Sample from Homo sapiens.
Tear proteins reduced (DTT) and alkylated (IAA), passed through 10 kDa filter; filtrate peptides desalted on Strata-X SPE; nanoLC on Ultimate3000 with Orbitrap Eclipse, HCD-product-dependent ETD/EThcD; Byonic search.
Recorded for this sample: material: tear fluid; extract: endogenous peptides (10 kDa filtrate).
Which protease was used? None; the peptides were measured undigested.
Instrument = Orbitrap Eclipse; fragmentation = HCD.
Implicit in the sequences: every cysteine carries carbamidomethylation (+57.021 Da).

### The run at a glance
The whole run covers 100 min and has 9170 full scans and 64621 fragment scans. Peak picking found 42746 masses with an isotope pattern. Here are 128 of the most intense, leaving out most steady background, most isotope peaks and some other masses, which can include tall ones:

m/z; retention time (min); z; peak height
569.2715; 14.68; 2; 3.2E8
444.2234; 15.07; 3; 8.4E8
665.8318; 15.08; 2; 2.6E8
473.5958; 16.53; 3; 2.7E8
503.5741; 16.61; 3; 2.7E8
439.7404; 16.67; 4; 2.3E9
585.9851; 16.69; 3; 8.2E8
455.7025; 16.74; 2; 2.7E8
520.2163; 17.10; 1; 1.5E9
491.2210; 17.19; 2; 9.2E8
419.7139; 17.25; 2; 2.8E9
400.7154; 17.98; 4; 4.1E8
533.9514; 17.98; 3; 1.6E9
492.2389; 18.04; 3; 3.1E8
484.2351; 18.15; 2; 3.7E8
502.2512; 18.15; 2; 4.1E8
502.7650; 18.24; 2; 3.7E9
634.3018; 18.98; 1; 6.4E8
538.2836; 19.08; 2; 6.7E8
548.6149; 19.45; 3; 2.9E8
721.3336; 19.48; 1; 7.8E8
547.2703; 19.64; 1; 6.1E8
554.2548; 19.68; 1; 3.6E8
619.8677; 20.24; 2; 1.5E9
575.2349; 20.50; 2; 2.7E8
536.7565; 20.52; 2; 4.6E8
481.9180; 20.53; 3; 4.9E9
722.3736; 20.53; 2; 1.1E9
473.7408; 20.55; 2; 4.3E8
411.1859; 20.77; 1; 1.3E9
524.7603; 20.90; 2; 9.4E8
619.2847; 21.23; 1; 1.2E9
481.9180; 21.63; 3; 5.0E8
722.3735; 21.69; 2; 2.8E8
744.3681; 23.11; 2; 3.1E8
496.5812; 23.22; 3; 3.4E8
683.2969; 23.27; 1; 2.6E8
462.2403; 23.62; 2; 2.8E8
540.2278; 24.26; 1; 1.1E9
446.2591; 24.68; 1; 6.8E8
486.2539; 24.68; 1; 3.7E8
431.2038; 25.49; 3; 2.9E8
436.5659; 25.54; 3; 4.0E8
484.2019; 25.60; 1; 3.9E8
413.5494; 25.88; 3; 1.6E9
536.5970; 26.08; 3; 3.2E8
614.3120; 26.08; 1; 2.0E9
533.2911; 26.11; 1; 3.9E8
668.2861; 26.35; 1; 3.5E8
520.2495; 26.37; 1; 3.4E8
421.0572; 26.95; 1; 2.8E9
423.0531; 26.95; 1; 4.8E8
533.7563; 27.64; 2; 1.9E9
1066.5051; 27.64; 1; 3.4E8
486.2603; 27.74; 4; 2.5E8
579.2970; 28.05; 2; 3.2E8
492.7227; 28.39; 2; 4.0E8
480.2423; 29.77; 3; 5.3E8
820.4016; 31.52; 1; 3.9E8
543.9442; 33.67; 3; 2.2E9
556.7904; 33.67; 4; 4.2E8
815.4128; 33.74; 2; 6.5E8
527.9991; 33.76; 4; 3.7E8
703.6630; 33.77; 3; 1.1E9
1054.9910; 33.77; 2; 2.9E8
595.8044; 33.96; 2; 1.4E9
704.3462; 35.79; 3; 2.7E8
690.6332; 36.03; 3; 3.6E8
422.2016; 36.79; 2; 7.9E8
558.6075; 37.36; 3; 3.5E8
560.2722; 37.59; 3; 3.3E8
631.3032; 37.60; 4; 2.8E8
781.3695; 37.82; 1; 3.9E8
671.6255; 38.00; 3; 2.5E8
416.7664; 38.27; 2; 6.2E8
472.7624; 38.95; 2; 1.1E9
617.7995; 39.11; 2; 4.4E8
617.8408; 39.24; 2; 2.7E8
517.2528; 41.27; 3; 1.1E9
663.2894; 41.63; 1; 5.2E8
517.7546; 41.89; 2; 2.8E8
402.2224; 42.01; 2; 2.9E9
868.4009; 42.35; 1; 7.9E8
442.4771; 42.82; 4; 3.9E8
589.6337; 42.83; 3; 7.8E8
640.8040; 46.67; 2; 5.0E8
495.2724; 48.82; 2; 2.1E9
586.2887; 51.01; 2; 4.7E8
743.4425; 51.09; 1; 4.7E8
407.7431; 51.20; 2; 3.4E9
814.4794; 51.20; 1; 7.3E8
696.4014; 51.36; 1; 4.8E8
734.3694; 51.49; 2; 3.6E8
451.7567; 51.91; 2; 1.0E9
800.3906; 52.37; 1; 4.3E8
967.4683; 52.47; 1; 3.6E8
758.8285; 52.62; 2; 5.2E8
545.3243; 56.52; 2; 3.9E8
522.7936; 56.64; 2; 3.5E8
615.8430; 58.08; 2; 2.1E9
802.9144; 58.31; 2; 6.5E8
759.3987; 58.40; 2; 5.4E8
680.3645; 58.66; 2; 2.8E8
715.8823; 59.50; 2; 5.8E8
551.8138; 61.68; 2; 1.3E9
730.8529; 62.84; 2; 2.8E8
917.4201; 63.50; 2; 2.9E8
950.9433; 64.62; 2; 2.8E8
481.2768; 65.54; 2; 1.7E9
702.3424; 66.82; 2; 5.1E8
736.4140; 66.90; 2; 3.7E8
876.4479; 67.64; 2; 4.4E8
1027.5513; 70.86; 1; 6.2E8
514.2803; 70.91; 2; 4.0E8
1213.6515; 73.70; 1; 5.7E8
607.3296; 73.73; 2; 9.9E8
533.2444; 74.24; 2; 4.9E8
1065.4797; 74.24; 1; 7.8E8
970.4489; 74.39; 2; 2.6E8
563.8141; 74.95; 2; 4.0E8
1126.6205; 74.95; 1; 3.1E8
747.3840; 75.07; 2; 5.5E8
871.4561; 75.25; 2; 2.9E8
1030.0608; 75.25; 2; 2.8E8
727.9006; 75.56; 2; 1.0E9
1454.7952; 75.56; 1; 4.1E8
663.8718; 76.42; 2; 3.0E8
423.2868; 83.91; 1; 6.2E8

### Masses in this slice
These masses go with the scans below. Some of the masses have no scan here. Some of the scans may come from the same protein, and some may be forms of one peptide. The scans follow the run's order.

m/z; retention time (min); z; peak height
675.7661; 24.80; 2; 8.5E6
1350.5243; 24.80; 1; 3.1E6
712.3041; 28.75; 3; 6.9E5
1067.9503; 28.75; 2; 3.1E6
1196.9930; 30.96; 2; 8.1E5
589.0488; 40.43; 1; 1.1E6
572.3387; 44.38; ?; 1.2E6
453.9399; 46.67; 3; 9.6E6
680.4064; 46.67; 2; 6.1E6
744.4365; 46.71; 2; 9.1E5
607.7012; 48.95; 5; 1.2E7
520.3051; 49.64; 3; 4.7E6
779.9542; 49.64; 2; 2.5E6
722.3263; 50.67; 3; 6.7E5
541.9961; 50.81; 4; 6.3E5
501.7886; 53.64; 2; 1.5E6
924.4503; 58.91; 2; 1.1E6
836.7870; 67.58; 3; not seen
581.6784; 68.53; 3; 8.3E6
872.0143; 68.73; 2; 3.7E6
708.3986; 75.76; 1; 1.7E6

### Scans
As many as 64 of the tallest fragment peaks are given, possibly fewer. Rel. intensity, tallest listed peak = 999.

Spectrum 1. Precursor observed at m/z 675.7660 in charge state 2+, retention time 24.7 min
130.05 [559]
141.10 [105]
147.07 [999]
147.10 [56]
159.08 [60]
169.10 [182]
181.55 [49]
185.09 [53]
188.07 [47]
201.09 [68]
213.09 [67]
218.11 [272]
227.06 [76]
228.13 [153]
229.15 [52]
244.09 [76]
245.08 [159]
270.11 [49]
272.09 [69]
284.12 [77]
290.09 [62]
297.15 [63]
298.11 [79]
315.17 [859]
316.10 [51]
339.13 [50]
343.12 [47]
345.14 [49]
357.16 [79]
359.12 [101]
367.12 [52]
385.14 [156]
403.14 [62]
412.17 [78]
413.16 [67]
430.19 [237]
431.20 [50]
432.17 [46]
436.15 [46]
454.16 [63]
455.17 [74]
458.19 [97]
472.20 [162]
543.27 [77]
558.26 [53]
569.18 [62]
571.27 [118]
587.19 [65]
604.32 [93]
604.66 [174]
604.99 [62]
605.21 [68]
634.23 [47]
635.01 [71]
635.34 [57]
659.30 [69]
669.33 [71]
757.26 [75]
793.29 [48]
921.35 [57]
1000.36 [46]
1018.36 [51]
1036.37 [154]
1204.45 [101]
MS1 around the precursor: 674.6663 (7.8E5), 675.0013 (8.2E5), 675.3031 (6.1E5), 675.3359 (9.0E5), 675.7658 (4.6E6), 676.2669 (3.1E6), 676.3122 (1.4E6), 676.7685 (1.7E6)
Fragment ions:
m/z 147.07: y1
m/z 315.17: y3
m/z 130.05: y1-NH3
m/z 218.11: y2
m/z 430.19: y4
m/z 169.10: int(PA)
m/z 245.08: b2
m/z 385.14: b4-H2O
m/z 1036.37: b11
m/z 141.10: int(PA-CO)
m/z 1204.45: b13
m/z 284.12: int(ADP)
m/z 227.06: b2-H2O
m/z 244.09: int(GAD)
m/z 659.30: y7
m/z 201.09: y2-NH3
m/z 413.16: y4-NH3
m/z 213.09: int(DP)
m/z 587.19: b6-H2O
m/z 297.15: y3-H2O
m/z 403.14: b4
m/z 159.08: int(AS)
m/z 558.26: y6
m/z 185.09: int(DP-CO)
m/z 1018.36: b11-H2O
m/z 345.14: int(TGAD)
m/z 793.29: b8
Candidate: EDASSDSTGADPAQ (confidence 0.99)

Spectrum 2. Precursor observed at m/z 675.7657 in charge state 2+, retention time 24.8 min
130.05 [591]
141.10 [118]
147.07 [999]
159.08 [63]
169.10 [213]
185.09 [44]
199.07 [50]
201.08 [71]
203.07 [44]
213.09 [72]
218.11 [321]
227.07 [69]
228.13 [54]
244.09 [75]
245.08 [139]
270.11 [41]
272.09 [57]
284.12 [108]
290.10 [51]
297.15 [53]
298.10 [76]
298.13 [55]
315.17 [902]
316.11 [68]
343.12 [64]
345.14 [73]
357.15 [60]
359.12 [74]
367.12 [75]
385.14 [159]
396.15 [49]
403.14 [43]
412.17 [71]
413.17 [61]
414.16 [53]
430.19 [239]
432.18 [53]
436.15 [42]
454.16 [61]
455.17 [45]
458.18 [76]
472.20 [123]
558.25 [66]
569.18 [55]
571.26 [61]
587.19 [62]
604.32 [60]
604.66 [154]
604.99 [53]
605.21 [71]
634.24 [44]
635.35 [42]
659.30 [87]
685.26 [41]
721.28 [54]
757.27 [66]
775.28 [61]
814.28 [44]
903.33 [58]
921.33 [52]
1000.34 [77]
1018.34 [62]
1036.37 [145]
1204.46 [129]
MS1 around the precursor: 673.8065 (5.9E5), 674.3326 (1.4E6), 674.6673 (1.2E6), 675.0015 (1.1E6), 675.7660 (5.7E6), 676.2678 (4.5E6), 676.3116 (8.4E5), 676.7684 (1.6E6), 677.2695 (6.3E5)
The same precursor as scan 1 and at about the same time. Shared peaks include that scan's b11, b13, y1, y2, y3, y4, y6 and y7.
Fragment ions:
m/z 147.07: y1
m/z 315.17: y3
m/z 130.05: y1-NH3
m/z 218.11: y2
m/z 430.19: y4
m/z 169.10: int(PA)
m/z 385.14: b4-H2O
m/z 1036.37: b11
m/z 245.08: b2
m/z 1204.46: b13
m/z 141.10: int(PA-CO)
m/z 284.12: int(ADP)
m/z 659.30: y7
m/z 298.10: b3-H2O
m/z 244.09: int(GAD)
m/z 345.14: int(TGAD)
m/z 213.09: int(DP)
m/z 412.17: y4-H2O
m/z 201.08: y2-NH3
m/z 605.21: b6
m/z 227.07: b2-H2O
m/z 316.11: b3
m/z 558.25: y6
m/z 159.08: int(AS)
m/z 1018.34: b11-H2O
m/z 587.19: b6-H2O
m/z 413.17: y4-NH3
m/z 775.28: b8-H2O
m/z 903.33: b10-H2O
m/z 272.09: int(SSD-H2O)
m/z 298.13: y3-NH3
m/z 297.15: y3-H2O
m/z 921.33: b10
m/z 290.10: int(SSD)
m/z 185.09: int(DP-CO)
m/z 203.07: int(SD)
m/z 403.14: b4
Candidate: EDASSDSTGADPAQ (confidence 0.99)

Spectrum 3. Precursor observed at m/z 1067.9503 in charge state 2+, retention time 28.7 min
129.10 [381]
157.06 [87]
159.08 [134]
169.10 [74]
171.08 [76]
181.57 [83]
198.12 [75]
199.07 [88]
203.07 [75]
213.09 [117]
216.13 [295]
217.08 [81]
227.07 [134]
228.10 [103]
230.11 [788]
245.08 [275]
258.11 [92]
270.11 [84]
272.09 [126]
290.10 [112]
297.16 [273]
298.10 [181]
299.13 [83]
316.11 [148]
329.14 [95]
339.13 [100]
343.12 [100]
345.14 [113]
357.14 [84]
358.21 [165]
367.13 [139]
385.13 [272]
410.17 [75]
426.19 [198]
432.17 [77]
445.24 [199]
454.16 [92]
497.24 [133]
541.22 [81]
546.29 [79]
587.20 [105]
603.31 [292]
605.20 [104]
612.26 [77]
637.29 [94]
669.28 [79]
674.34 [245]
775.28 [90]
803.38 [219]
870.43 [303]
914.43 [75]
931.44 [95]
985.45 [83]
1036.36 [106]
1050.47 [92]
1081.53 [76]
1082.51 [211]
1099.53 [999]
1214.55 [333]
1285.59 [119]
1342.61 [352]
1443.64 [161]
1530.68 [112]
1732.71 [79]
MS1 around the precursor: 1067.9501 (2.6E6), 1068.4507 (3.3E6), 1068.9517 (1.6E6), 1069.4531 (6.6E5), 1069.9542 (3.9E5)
Against scan 1, the neutral mass is about 784.37 Da heavier. Recurring here: that scan's b2 and b11. Moved by the same mass: scan 1's y1 to 931.44 (y9 here), y3 to 1099.53 (y11 here), y4 to 1214.55 (y12 here), y6 to 1342.61 (y14 here), y7 to 1443.64 (y15 here).
Fragment ions:
m/z 1099.53: y11
m/z 230.11: y2
m/z 1342.61: y14
m/z 1214.55: y12
m/z 216.13: int(SK)
m/z 603.31: y6
m/z 245.08: b2
m/z 297.16: int(PAQ)
m/z 385.13: b4-H2O
m/z 674.34: y7
m/z 803.38: y8
m/z 1082.51: y11-NH3
m/z 445.24: y4
m/z 426.19: int(PAQE)
m/z 298.10: b3-H2O
m/z 358.21: y3
m/z 1443.64: y15
m/z 316.11: b3
m/z 159.08: int(AS)
m/z 227.07: b2-H2O
m/z 497.24: int(PAQEA)
m/z 272.09: int(SSD-H2O)
m/z 1285.59: y13
m/z 213.09: y2-NH3
m/z 345.14: int(TGAD)
m/z 290.10: int(SSD)
m/z 1530.68: y16
m/z 1036.36: b11
m/z 587.20: b6-H2O
m/z 605.20: b6
m/z 931.44: y9
m/z 329.14: int(AQE)
m/z 258.11: int(QE)
m/z 775.28: b8-H2O
m/z 985.45: y10-NH3
m/z 217.08: a2
m/z 546.29: y5
m/z 1081.53: y11-H2O
m/z 203.07: int(SD)
m/z 198.12: int(SK-H2O)
m/z 914.43: y9-NH3
m/z 169.10: int(PA)
Candidate: EDASSDSTGADPAQEAGTSKPN (confidence 0.99)

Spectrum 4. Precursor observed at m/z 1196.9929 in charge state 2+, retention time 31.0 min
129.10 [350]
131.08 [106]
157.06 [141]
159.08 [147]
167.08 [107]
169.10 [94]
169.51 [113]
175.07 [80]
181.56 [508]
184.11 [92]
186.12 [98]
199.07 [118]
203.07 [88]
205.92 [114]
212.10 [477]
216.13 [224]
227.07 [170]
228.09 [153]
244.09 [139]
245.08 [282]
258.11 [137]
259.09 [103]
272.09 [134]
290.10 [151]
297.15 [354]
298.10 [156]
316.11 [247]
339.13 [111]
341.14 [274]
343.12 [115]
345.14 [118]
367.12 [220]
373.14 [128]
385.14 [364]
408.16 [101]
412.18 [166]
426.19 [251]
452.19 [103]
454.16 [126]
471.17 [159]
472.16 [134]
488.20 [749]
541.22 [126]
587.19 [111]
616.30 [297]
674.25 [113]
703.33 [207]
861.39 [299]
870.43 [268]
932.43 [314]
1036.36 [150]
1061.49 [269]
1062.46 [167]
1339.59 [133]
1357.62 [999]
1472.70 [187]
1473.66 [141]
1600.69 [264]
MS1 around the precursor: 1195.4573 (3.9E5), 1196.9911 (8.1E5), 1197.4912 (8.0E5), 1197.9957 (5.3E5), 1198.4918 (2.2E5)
Compared with scan 3, the neutral mass is about 258.09 Da heavier. Recurring here: scan 3's b2, b3 and b11. Shifted by that mass: that scan's y2 to 488.20 (y4 here), y3 to 616.30 (y5 here), y4 to 703.33 (y6 here), y6 to 861.39 (y8 here), y7 to 932.43 (y9 here).
Fragment ions:
m/z 1357.62: y13
m/z 488.20: y4
m/z 212.10: int(PN)
m/z 385.14: b4-H2O
m/z 297.15: int(PAQ)
m/z 932.43: y9
m/z 861.39: y8
m/z 616.30: y5
m/z 245.08: b2
m/z 341.14: int(PNE)
m/z 1061.49: y10
m/z 1600.69: y16
m/z 316.11: b3
m/z 216.13: int(SK)
m/z 703.33: y6
m/z 227.07: b2-H2O
m/z 471.17: y4-NH3
m/z 290.10: int(SSD)
m/z 1036.36: b11
m/z 159.08: int(AS)
m/z 157.06: int(SS-H2O)
m/z 244.09: int(NE)
m/z 258.11: int(QE)
m/z 472.16: b5-H2O
m/z 272.09: int(SSD-H2O)
m/z 1339.59: y13-H2O
m/z 373.14: y3-H2O
m/z 587.19: b6-H2O
m/z 131.08: int(AS-CO)
m/z 259.09: y2-H2O
m/z 169.10: int(PA)
m/z 184.11: int(PN-CO)
m/z 203.07: int(SD)
m/z 175.07: int(SS)
Candidate: EDASSDSTGADPAQEAGTSKPNEE (confidence 0.90)

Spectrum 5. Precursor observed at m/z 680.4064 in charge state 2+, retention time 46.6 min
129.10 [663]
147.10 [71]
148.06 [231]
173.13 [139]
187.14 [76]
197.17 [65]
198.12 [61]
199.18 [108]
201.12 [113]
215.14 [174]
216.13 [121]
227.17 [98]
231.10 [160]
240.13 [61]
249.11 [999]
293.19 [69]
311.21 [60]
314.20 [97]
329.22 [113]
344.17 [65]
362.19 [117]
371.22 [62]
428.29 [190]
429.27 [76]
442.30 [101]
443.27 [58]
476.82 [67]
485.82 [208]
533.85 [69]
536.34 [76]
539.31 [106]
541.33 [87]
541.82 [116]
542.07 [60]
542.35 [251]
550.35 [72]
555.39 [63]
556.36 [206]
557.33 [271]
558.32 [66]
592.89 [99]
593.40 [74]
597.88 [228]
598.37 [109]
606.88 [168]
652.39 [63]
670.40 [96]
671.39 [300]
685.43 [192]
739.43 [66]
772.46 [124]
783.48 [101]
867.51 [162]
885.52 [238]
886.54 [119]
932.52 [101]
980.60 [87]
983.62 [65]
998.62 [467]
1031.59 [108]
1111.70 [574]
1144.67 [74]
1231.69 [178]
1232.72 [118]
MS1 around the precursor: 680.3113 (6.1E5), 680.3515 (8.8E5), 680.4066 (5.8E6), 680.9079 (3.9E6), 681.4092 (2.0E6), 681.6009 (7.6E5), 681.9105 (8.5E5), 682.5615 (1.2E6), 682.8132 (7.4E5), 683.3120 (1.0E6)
Fragment ions:
m/z 249.11: y2
m/z 1111.70: b10
m/z 998.62: b9
m/z 671.39: precursor-H2O++
m/z 557.33: b5
m/z 885.52: b8
m/z 148.06: y1
m/z 597.88: b11-H2O++
m/z 556.36: b10++
m/z 685.43: b6
m/z 428.29: b4
m/z 1231.69: y11
m/z 215.14: int(LT)
m/z 606.88: b11++
m/z 867.51: b8-H2O
m/z 231.10: y2-H2O
m/z 173.13: int(SI-CO)
m/z 772.46: b7
m/z 216.13: b2
m/z 362.19: y3
m/z 201.12: int(SI)
m/z 329.22: b3
m/z 598.37: b11-NH3++
m/z 1031.59: y9
m/z 199.18: int(IL-CO)
m/z 539.31: b5-H2O
m/z 932.52: y8
m/z 442.30: int(KSIL)
m/z 227.17: int(IL)
m/z 980.60: b9-H2O
m/z 187.14: int(LT-CO)
m/z 1144.67: y10
m/z 198.12: b2-H2O
m/z 311.21: b3-H2O
m/z 443.27: b8++
Candidate: KSIVEKSILLTE (confidence 0.99)

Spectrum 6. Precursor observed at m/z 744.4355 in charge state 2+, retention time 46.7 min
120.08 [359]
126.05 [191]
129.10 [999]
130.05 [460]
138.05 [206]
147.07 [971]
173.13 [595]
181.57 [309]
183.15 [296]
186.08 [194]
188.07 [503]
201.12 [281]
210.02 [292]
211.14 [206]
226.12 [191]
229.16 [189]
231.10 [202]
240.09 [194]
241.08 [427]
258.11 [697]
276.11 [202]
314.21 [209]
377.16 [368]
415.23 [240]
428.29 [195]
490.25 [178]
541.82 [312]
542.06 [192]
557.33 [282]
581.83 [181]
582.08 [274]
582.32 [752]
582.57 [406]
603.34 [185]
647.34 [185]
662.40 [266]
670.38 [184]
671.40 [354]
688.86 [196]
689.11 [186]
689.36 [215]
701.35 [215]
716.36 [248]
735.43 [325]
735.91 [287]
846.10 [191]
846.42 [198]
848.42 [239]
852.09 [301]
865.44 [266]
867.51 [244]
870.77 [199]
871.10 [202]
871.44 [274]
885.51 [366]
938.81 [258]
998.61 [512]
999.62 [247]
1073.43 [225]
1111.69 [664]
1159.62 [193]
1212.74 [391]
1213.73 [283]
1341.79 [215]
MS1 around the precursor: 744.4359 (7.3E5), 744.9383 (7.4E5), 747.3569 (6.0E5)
Relative to scan 5, the neutral mass is about 128.06 Da heavier. Shared peaks include scan 5's b4, b5, b9 and b10. Moved by the same mass: that scan's y1 to 276.11 (y2 here), y2 to 377.16 (y3 here), y3 to 490.25 (y4 here), y9 to 1159.62 (y10 here).
Fragment ions:
m/z 147.07: y1
m/z 258.11: y2-H2O
m/z 1111.69: b10
m/z 998.61: b9
m/z 130.05: y1-NH3
m/z 1212.74: b11
m/z 377.16: y3
m/z 671.40: b12++
m/z 735.43: precursor-H2O++
m/z 735.91: precursor-NH3++
m/z 557.33: b5
m/z 662.40: b12-H2O++
m/z 867.51: b8-H2O
m/z 1341.79: b12
m/z 276.11: y2
m/z 428.29: b4
m/z 1159.62: y10
m/z 603.34: y5
m/z 490.25: y4
Candidate: KSIVEKSILLTEQ (confidence 0.99)

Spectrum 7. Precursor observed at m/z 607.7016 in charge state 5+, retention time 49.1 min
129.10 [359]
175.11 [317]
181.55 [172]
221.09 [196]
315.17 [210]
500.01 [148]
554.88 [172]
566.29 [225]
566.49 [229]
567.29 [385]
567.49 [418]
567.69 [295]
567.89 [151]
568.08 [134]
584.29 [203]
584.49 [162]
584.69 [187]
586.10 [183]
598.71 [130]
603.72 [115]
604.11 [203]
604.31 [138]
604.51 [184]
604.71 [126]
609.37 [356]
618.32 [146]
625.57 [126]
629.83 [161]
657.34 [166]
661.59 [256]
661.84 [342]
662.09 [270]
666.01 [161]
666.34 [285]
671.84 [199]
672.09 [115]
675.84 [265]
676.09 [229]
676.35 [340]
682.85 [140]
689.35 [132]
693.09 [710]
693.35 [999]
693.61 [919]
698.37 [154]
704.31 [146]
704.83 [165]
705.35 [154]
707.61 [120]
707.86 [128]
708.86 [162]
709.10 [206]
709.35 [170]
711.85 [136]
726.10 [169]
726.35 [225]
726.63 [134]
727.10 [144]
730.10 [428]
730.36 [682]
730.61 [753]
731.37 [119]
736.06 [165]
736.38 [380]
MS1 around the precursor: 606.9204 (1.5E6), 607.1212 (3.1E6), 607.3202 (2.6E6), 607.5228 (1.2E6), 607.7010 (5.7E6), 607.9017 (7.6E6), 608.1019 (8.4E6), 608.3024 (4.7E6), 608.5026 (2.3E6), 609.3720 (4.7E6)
Fragment ions: none made
Candidate: none found

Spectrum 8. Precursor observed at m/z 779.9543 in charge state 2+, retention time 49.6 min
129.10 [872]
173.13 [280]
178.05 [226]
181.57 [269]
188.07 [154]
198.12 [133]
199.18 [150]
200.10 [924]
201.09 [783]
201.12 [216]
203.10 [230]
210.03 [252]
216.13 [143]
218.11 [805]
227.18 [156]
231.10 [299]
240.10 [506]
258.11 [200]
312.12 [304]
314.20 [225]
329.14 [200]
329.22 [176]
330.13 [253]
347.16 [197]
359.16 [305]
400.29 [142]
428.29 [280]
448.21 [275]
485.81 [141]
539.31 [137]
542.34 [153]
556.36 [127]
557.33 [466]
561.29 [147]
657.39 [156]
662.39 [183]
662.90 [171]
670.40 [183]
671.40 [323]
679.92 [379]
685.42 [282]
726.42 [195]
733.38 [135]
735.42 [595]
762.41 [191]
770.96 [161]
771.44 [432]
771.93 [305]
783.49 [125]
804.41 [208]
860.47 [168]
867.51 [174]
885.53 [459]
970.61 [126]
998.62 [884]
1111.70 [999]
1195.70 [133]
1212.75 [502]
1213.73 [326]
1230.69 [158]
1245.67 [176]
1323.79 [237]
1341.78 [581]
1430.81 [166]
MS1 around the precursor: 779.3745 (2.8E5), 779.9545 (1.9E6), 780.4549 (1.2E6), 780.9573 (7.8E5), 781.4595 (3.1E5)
Against scan 6, the neutral mass is about 71.04 Da heavier. Shared peaks include that scan's b4, b5, b9, b10, b11, b12 and b12++. Shifted by that mass: that scan's y1 to 218.11 (y2 here), y2 to 347.16 (y3 here), y3 to 448.21 (y4 here), y4 to 561.29 (y5 here), y10 to 1230.69 (y11 here).
Fragment ions:
m/z 1111.70: b10
m/z 200.10: y2-H2O
m/z 998.62: b9
m/z 218.11: y2
m/z 201.09: y2-NH3
m/z 735.42: b13++
m/z 1341.78: b12
m/z 240.10: int(EQ-H2O)
m/z 1212.75: b11
m/z 557.33: b5
m/z 885.53: b8
m/z 771.44: precursor-NH3++
m/z 671.40: b12++
m/z 359.16: int(TEQ)
m/z 231.10: int(TE)
m/z 685.42: b6
m/z 428.29: b4
m/z 173.13: int(SI-CO)
m/z 448.21: y4
m/z 330.13: y3-NH3
m/z 1323.79: b12-H2O
m/z 203.10: int(TE-CO)
m/z 314.20: int(SIL)
m/z 201.12: int(SI)
m/z 258.11: int(EQ)
m/z 329.14: y3-H2O
m/z 347.16: y3
m/z 726.42: b13-H2O++
m/z 662.39: b12-H2O++
m/z 329.22: b3
m/z 1430.81: y13
m/z 770.96: precursor-H2O++
m/z 1230.69: y11
m/z 227.18: int(IL)
m/z 199.18: int(IL-CO)
m/z 561.29: y5
m/z 216.13: b2
m/z 400.29: a4
m/z 539.31: b5-H2O
m/z 198.12: b2-H2O
m/z 556.36: b10++
Candidate: KSIVEKSILLTEQA (confidence 0.99)

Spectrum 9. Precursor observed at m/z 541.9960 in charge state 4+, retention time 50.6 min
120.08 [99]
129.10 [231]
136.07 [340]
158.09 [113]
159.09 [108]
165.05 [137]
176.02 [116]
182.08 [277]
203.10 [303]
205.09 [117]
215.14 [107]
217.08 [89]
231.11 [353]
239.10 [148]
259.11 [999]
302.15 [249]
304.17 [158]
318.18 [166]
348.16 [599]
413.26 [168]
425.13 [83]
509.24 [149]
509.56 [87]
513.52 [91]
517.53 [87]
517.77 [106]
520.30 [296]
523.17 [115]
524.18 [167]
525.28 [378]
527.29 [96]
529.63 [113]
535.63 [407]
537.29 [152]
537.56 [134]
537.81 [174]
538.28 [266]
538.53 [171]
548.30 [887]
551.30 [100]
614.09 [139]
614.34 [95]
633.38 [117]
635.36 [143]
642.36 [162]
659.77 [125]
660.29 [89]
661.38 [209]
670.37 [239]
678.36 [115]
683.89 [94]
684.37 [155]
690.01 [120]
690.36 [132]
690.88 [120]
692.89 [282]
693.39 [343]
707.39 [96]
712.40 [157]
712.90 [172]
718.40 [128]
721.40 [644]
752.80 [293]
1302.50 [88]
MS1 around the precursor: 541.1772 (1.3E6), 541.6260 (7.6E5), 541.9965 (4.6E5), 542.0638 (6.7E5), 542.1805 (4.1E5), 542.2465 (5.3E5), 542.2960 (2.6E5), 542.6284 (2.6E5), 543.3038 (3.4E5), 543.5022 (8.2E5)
Fragment ions:
m/z 548.30: b4
m/z 203.10: y2
m/z 520.30: a4
m/z 752.80: y14++
m/z 661.38: b5
m/z 304.17: b2
m/z 718.40: b6
m/z 659.77: y12++
m/z 120.08: Imm-F
Candidate: RFPFIGEDDNDDGHPLHPS (confidence 0.90)

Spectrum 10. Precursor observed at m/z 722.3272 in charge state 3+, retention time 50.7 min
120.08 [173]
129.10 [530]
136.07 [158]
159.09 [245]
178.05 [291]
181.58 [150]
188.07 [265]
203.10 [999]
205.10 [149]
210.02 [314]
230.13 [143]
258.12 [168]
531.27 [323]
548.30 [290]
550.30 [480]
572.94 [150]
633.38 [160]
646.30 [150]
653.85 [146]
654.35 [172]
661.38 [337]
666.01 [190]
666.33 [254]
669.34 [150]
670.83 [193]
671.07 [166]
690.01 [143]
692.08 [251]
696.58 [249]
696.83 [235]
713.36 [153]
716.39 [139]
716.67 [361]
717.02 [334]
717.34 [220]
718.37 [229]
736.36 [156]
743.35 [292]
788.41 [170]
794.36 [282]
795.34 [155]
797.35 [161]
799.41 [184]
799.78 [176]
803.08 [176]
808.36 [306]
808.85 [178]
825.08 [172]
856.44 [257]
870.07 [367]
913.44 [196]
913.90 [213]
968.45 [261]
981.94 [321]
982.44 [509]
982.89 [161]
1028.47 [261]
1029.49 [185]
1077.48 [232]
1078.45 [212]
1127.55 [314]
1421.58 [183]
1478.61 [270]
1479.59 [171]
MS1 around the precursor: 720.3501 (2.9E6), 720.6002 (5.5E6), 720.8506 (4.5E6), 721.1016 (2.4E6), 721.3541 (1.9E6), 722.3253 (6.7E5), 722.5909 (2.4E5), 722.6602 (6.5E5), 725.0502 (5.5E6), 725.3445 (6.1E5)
The same neutral mass as scan 9, at another charge and at about the same time. Recurring here: that scan's b4, b5 and y2.
Fragment ions:
m/z 203.10: y2
m/z 982.44: b17++ M+1
m/z 550.30: y5
m/z 661.38: b5
m/z 531.27: b4-NH3
m/z 981.94: b17++
m/z 548.30: b4
m/z 1478.61: b13
m/z 1077.48: b9
m/z 1421.58: b12
m/z 120.08: Imm-F
m/z 669.34: y6-H2O
Candidate: RFPFIGEDDNDDGHPLHPS (confidence 0.90)

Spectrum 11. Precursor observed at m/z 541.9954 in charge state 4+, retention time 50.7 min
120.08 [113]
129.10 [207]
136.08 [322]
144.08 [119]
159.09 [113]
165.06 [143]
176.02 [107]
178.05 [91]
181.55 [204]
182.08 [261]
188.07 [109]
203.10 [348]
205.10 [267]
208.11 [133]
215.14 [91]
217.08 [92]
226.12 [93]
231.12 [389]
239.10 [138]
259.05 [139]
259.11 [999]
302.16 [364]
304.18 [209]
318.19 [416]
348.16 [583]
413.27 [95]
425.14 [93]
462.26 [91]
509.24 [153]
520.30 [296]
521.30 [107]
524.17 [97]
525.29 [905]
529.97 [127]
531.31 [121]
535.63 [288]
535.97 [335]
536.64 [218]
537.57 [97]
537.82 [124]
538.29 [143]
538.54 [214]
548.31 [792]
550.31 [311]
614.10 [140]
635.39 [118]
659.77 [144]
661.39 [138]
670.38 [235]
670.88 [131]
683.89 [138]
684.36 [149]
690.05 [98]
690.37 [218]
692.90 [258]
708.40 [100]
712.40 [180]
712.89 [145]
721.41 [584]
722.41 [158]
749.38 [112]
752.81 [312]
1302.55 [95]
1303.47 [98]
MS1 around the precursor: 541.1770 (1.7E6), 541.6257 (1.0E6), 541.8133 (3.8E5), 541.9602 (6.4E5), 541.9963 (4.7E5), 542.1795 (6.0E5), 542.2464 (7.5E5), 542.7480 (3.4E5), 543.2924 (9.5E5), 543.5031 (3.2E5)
The same precursor as scan 9 and at about the same time. Shared peaks include scan 9's b2, b4, b5, y2, y12++ and y14++.
Fragment ions:
m/z 548.31: b4
m/z 203.10: y2
m/z 752.81: y14++
m/z 550.31: y5
m/z 304.18: b2
m/z 659.77: y12++
m/z 661.39: b5
m/z 144.08: b2-NH3++
m/z 120.08: Imm-F
Candidate: RFPFIGEDDNDDGHPLHPS (confidence 0.90)

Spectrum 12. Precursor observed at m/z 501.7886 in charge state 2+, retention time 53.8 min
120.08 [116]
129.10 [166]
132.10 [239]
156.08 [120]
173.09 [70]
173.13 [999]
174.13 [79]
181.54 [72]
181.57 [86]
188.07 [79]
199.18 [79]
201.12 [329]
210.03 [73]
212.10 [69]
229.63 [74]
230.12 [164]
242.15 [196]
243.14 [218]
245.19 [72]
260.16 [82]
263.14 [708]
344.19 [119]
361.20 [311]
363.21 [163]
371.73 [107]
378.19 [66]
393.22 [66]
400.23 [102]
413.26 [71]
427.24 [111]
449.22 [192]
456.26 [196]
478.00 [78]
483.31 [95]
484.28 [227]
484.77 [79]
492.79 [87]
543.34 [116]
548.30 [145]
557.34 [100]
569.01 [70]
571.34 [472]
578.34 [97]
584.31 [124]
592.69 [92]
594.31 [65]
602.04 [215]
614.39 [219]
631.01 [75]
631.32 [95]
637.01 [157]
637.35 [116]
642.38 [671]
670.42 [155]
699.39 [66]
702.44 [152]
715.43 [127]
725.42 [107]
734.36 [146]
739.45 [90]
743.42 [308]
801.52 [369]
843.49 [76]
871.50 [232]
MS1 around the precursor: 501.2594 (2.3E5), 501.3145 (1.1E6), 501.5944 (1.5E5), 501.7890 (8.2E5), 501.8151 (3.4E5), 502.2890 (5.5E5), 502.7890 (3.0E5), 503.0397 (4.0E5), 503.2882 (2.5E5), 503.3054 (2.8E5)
Fragment ions:
m/z 642.38: b6
m/z 571.34: b5
m/z 361.20: b3
m/z 743.42: b7
m/z 132.10: y1
m/z 243.14: y2-NH3
m/z 242.15: y2-H2O
m/z 363.21: b7-H2O++
m/z 715.43: a7
m/z 543.34: a5
m/z 120.08: Imm-F
m/z 427.24: b8-H2O++
m/z 725.42: b7-H2O
m/z 492.79: precursor-H2O++
m/z 260.16: y2
m/z 229.63: b4++
Candidate: RGFPLATQL (confidence 0.90)

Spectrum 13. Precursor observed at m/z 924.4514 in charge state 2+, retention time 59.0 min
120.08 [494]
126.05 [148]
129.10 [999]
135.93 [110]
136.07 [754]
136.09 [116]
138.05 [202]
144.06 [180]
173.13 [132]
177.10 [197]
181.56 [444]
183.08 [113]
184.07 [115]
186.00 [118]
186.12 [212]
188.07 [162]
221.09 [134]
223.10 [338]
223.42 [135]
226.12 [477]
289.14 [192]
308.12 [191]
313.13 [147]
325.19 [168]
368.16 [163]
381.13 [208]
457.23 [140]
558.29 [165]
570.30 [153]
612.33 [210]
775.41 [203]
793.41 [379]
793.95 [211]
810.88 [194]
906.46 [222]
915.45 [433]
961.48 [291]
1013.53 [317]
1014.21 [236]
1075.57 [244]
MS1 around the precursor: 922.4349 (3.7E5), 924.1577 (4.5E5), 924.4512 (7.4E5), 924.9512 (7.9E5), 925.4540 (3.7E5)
Fragment ions: none made
Candidate: unidentified

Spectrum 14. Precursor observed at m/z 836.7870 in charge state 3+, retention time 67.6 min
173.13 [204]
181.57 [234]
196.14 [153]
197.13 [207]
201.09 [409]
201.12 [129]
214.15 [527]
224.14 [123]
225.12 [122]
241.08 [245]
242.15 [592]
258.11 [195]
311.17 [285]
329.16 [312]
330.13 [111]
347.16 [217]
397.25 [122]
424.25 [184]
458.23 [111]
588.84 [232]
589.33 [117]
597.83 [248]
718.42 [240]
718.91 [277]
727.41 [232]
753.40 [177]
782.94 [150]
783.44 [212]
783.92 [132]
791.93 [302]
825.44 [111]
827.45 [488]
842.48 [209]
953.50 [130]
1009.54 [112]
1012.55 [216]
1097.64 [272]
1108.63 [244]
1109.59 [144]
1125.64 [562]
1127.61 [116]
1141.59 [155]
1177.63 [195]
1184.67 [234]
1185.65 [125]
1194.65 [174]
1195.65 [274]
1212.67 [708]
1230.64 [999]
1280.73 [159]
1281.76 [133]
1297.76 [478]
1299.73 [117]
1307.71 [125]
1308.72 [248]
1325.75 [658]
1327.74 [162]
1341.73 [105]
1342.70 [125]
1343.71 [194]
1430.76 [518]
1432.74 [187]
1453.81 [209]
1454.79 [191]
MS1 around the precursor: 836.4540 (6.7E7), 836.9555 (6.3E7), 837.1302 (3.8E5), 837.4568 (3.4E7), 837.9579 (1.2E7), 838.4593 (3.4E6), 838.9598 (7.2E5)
Fragment ions: none made
Candidate: no peptide assigned
Several fragments fit a peptide of similar m/z: QLSLPRFPSVSLQEA, charge 2, m/z 836.45; its peaks: b2 242.15, y3 347.16, b10 1125.64, y11 1230.64, b12 1325.75, y13 1430.76, b13 1453.81

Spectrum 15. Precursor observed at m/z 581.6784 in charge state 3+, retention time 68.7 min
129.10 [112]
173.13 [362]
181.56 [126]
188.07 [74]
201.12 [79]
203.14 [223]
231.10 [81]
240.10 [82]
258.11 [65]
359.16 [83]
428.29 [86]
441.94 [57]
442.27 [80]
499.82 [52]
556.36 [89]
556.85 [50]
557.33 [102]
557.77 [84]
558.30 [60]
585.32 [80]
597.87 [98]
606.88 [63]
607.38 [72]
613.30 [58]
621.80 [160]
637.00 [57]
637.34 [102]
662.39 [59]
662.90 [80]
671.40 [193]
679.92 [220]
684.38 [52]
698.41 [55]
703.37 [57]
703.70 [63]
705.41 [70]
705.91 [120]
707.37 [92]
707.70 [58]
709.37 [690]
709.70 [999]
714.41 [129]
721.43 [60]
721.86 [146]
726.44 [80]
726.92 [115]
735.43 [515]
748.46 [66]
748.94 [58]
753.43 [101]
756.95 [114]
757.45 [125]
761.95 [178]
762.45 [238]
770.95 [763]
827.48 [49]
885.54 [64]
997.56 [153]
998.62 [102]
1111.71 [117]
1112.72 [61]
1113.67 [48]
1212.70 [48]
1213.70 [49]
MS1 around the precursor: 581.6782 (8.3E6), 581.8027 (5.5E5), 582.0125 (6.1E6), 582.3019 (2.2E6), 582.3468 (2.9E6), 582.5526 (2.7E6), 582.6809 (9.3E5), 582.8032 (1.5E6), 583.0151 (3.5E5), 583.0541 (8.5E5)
Compared with scan 8, this peptide measures about 184.12 Da heavier. The peaks in common include that scan's b4, b5, b8, b9, b10, b10++, b12++ and b13++.
Fragment ions:
m/z 770.95: b14++
m/z 735.43: b13++
m/z 762.45: b14-NH3++
m/z 203.14: y2
m/z 671.40: b12++
m/z 761.95: b14-H2O++
m/z 1111.71: b10
m/z 726.92: b13-NH3++
m/z 557.33: b5
m/z 998.62: b9
m/z 597.87: b11-H2O++
m/z 556.36: b10++
m/z 428.29: b4
m/z 359.16: int(TEQ)
m/z 662.90: b12-NH3++
m/z 607.38: b11++ M+1
m/z 885.54: b8
m/z 606.88: b11++
m/z 662.39: b12-H2O++
m/z 499.82: b9++
m/z 827.48: b15++
Candidate: KSIVEKSILLTEQALA (confidence 0.99)

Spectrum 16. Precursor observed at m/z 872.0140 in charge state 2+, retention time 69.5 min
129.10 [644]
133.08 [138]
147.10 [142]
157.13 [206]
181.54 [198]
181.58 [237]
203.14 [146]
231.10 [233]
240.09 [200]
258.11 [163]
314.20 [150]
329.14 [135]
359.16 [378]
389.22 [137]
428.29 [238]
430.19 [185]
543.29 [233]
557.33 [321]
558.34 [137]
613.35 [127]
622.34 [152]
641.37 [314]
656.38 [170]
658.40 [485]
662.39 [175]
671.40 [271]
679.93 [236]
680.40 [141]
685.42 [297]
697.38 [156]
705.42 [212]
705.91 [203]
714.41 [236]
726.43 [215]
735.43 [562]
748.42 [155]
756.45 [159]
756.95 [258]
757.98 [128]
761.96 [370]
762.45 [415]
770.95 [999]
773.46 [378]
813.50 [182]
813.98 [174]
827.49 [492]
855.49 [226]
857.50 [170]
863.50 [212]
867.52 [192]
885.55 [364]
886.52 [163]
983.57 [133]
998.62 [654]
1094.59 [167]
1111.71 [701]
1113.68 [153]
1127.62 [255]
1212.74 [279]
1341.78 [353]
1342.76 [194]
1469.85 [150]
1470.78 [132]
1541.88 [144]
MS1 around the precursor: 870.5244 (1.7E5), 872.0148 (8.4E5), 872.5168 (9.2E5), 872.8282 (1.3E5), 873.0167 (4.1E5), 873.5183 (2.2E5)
The same neutral mass as scan 15, at another charge. The peaks in common include scan 15's b8, b9, b10, b12++, b13++, b14++, b15++ and y2.
Fragment ions:
m/z 770.95: b14++
m/z 1111.71: b10
m/z 998.62: b9
m/z 735.43: b13++
m/z 827.49: b15++
m/z 762.45: b14-NH3++
m/z 359.16: int(TEQ)
m/z 761.96: b14-H2O++
m/z 885.55: b8
m/z 1341.78: b12
m/z 557.33: b5
m/z 685.42: b6
m/z 1212.74: b11
m/z 671.40: b12++
m/z 428.29: b4
m/z 231.10: int(TE)
m/z 726.43: b13-H2O++
m/z 863.50: precursor-NH3++
m/z 867.52: b8-H2O
m/z 430.19: int(TEQA)
m/z 662.39: b12-H2O++
m/z 258.11: int(EQ)
m/z 1469.85: b13
m/z 203.14: y2
m/z 329.14: int(EQA)
Candidate: KSIVEKSILLTEQALA (confidence 0.99)

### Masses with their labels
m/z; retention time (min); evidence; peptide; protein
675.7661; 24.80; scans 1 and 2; EDASSDSTGADPAQ; LACRT
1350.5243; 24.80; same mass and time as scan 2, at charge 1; EDASSDSTGADPAQ; LACRT
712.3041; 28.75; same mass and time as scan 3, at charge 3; EDASSDSTGADPAQEAGTSKPN; LACRT
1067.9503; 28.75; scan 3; EDASSDSTGADPAQEAGTSKPN; LACRT
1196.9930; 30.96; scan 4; EDASSDSTGADPAQEAGTSKPNEE; LACRT
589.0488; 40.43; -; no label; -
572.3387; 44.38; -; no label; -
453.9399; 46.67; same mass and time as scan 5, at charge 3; KSIVEKSILLTE; LACRT
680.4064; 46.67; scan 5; KSIVEKSILLTE; LACRT
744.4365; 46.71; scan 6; KSIVEKSILLTEQ; LACRT
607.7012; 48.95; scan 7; no label; -
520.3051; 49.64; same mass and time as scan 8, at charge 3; KSIVEKSILLTEQA; LACRT
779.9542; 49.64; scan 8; KSIVEKSILLTEQA; LACRT
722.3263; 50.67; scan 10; RFPFIGEDDNDDGHPLHPS; PRR27
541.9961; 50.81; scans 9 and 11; RFPFIGEDDNDDGHPLHPS; PRR27
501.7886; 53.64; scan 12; RGFPLATQL; PRR27
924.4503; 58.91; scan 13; no label; -
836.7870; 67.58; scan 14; no label; -
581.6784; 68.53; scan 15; KSIVEKSILLTEQALA; LACRT
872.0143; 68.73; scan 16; KSIVEKSILLTEQALA; LACRT
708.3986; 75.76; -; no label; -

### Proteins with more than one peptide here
- Scans 1, 2, 3, 4, 5, 6, 8, 15 and 16: 7 peptides of Extracellular glycoprotein lacritin (LACRT, Q9GZZ8). These scans cover residues 20-43 and 85-100 of its 138 residues.
- Scans 9, 10, 11 and 12: 2 peptides of Proline-rich protein 27 (PRR27, Q6MZM9). These scans cover residues 19-37 and 91-99 of its 219 residues.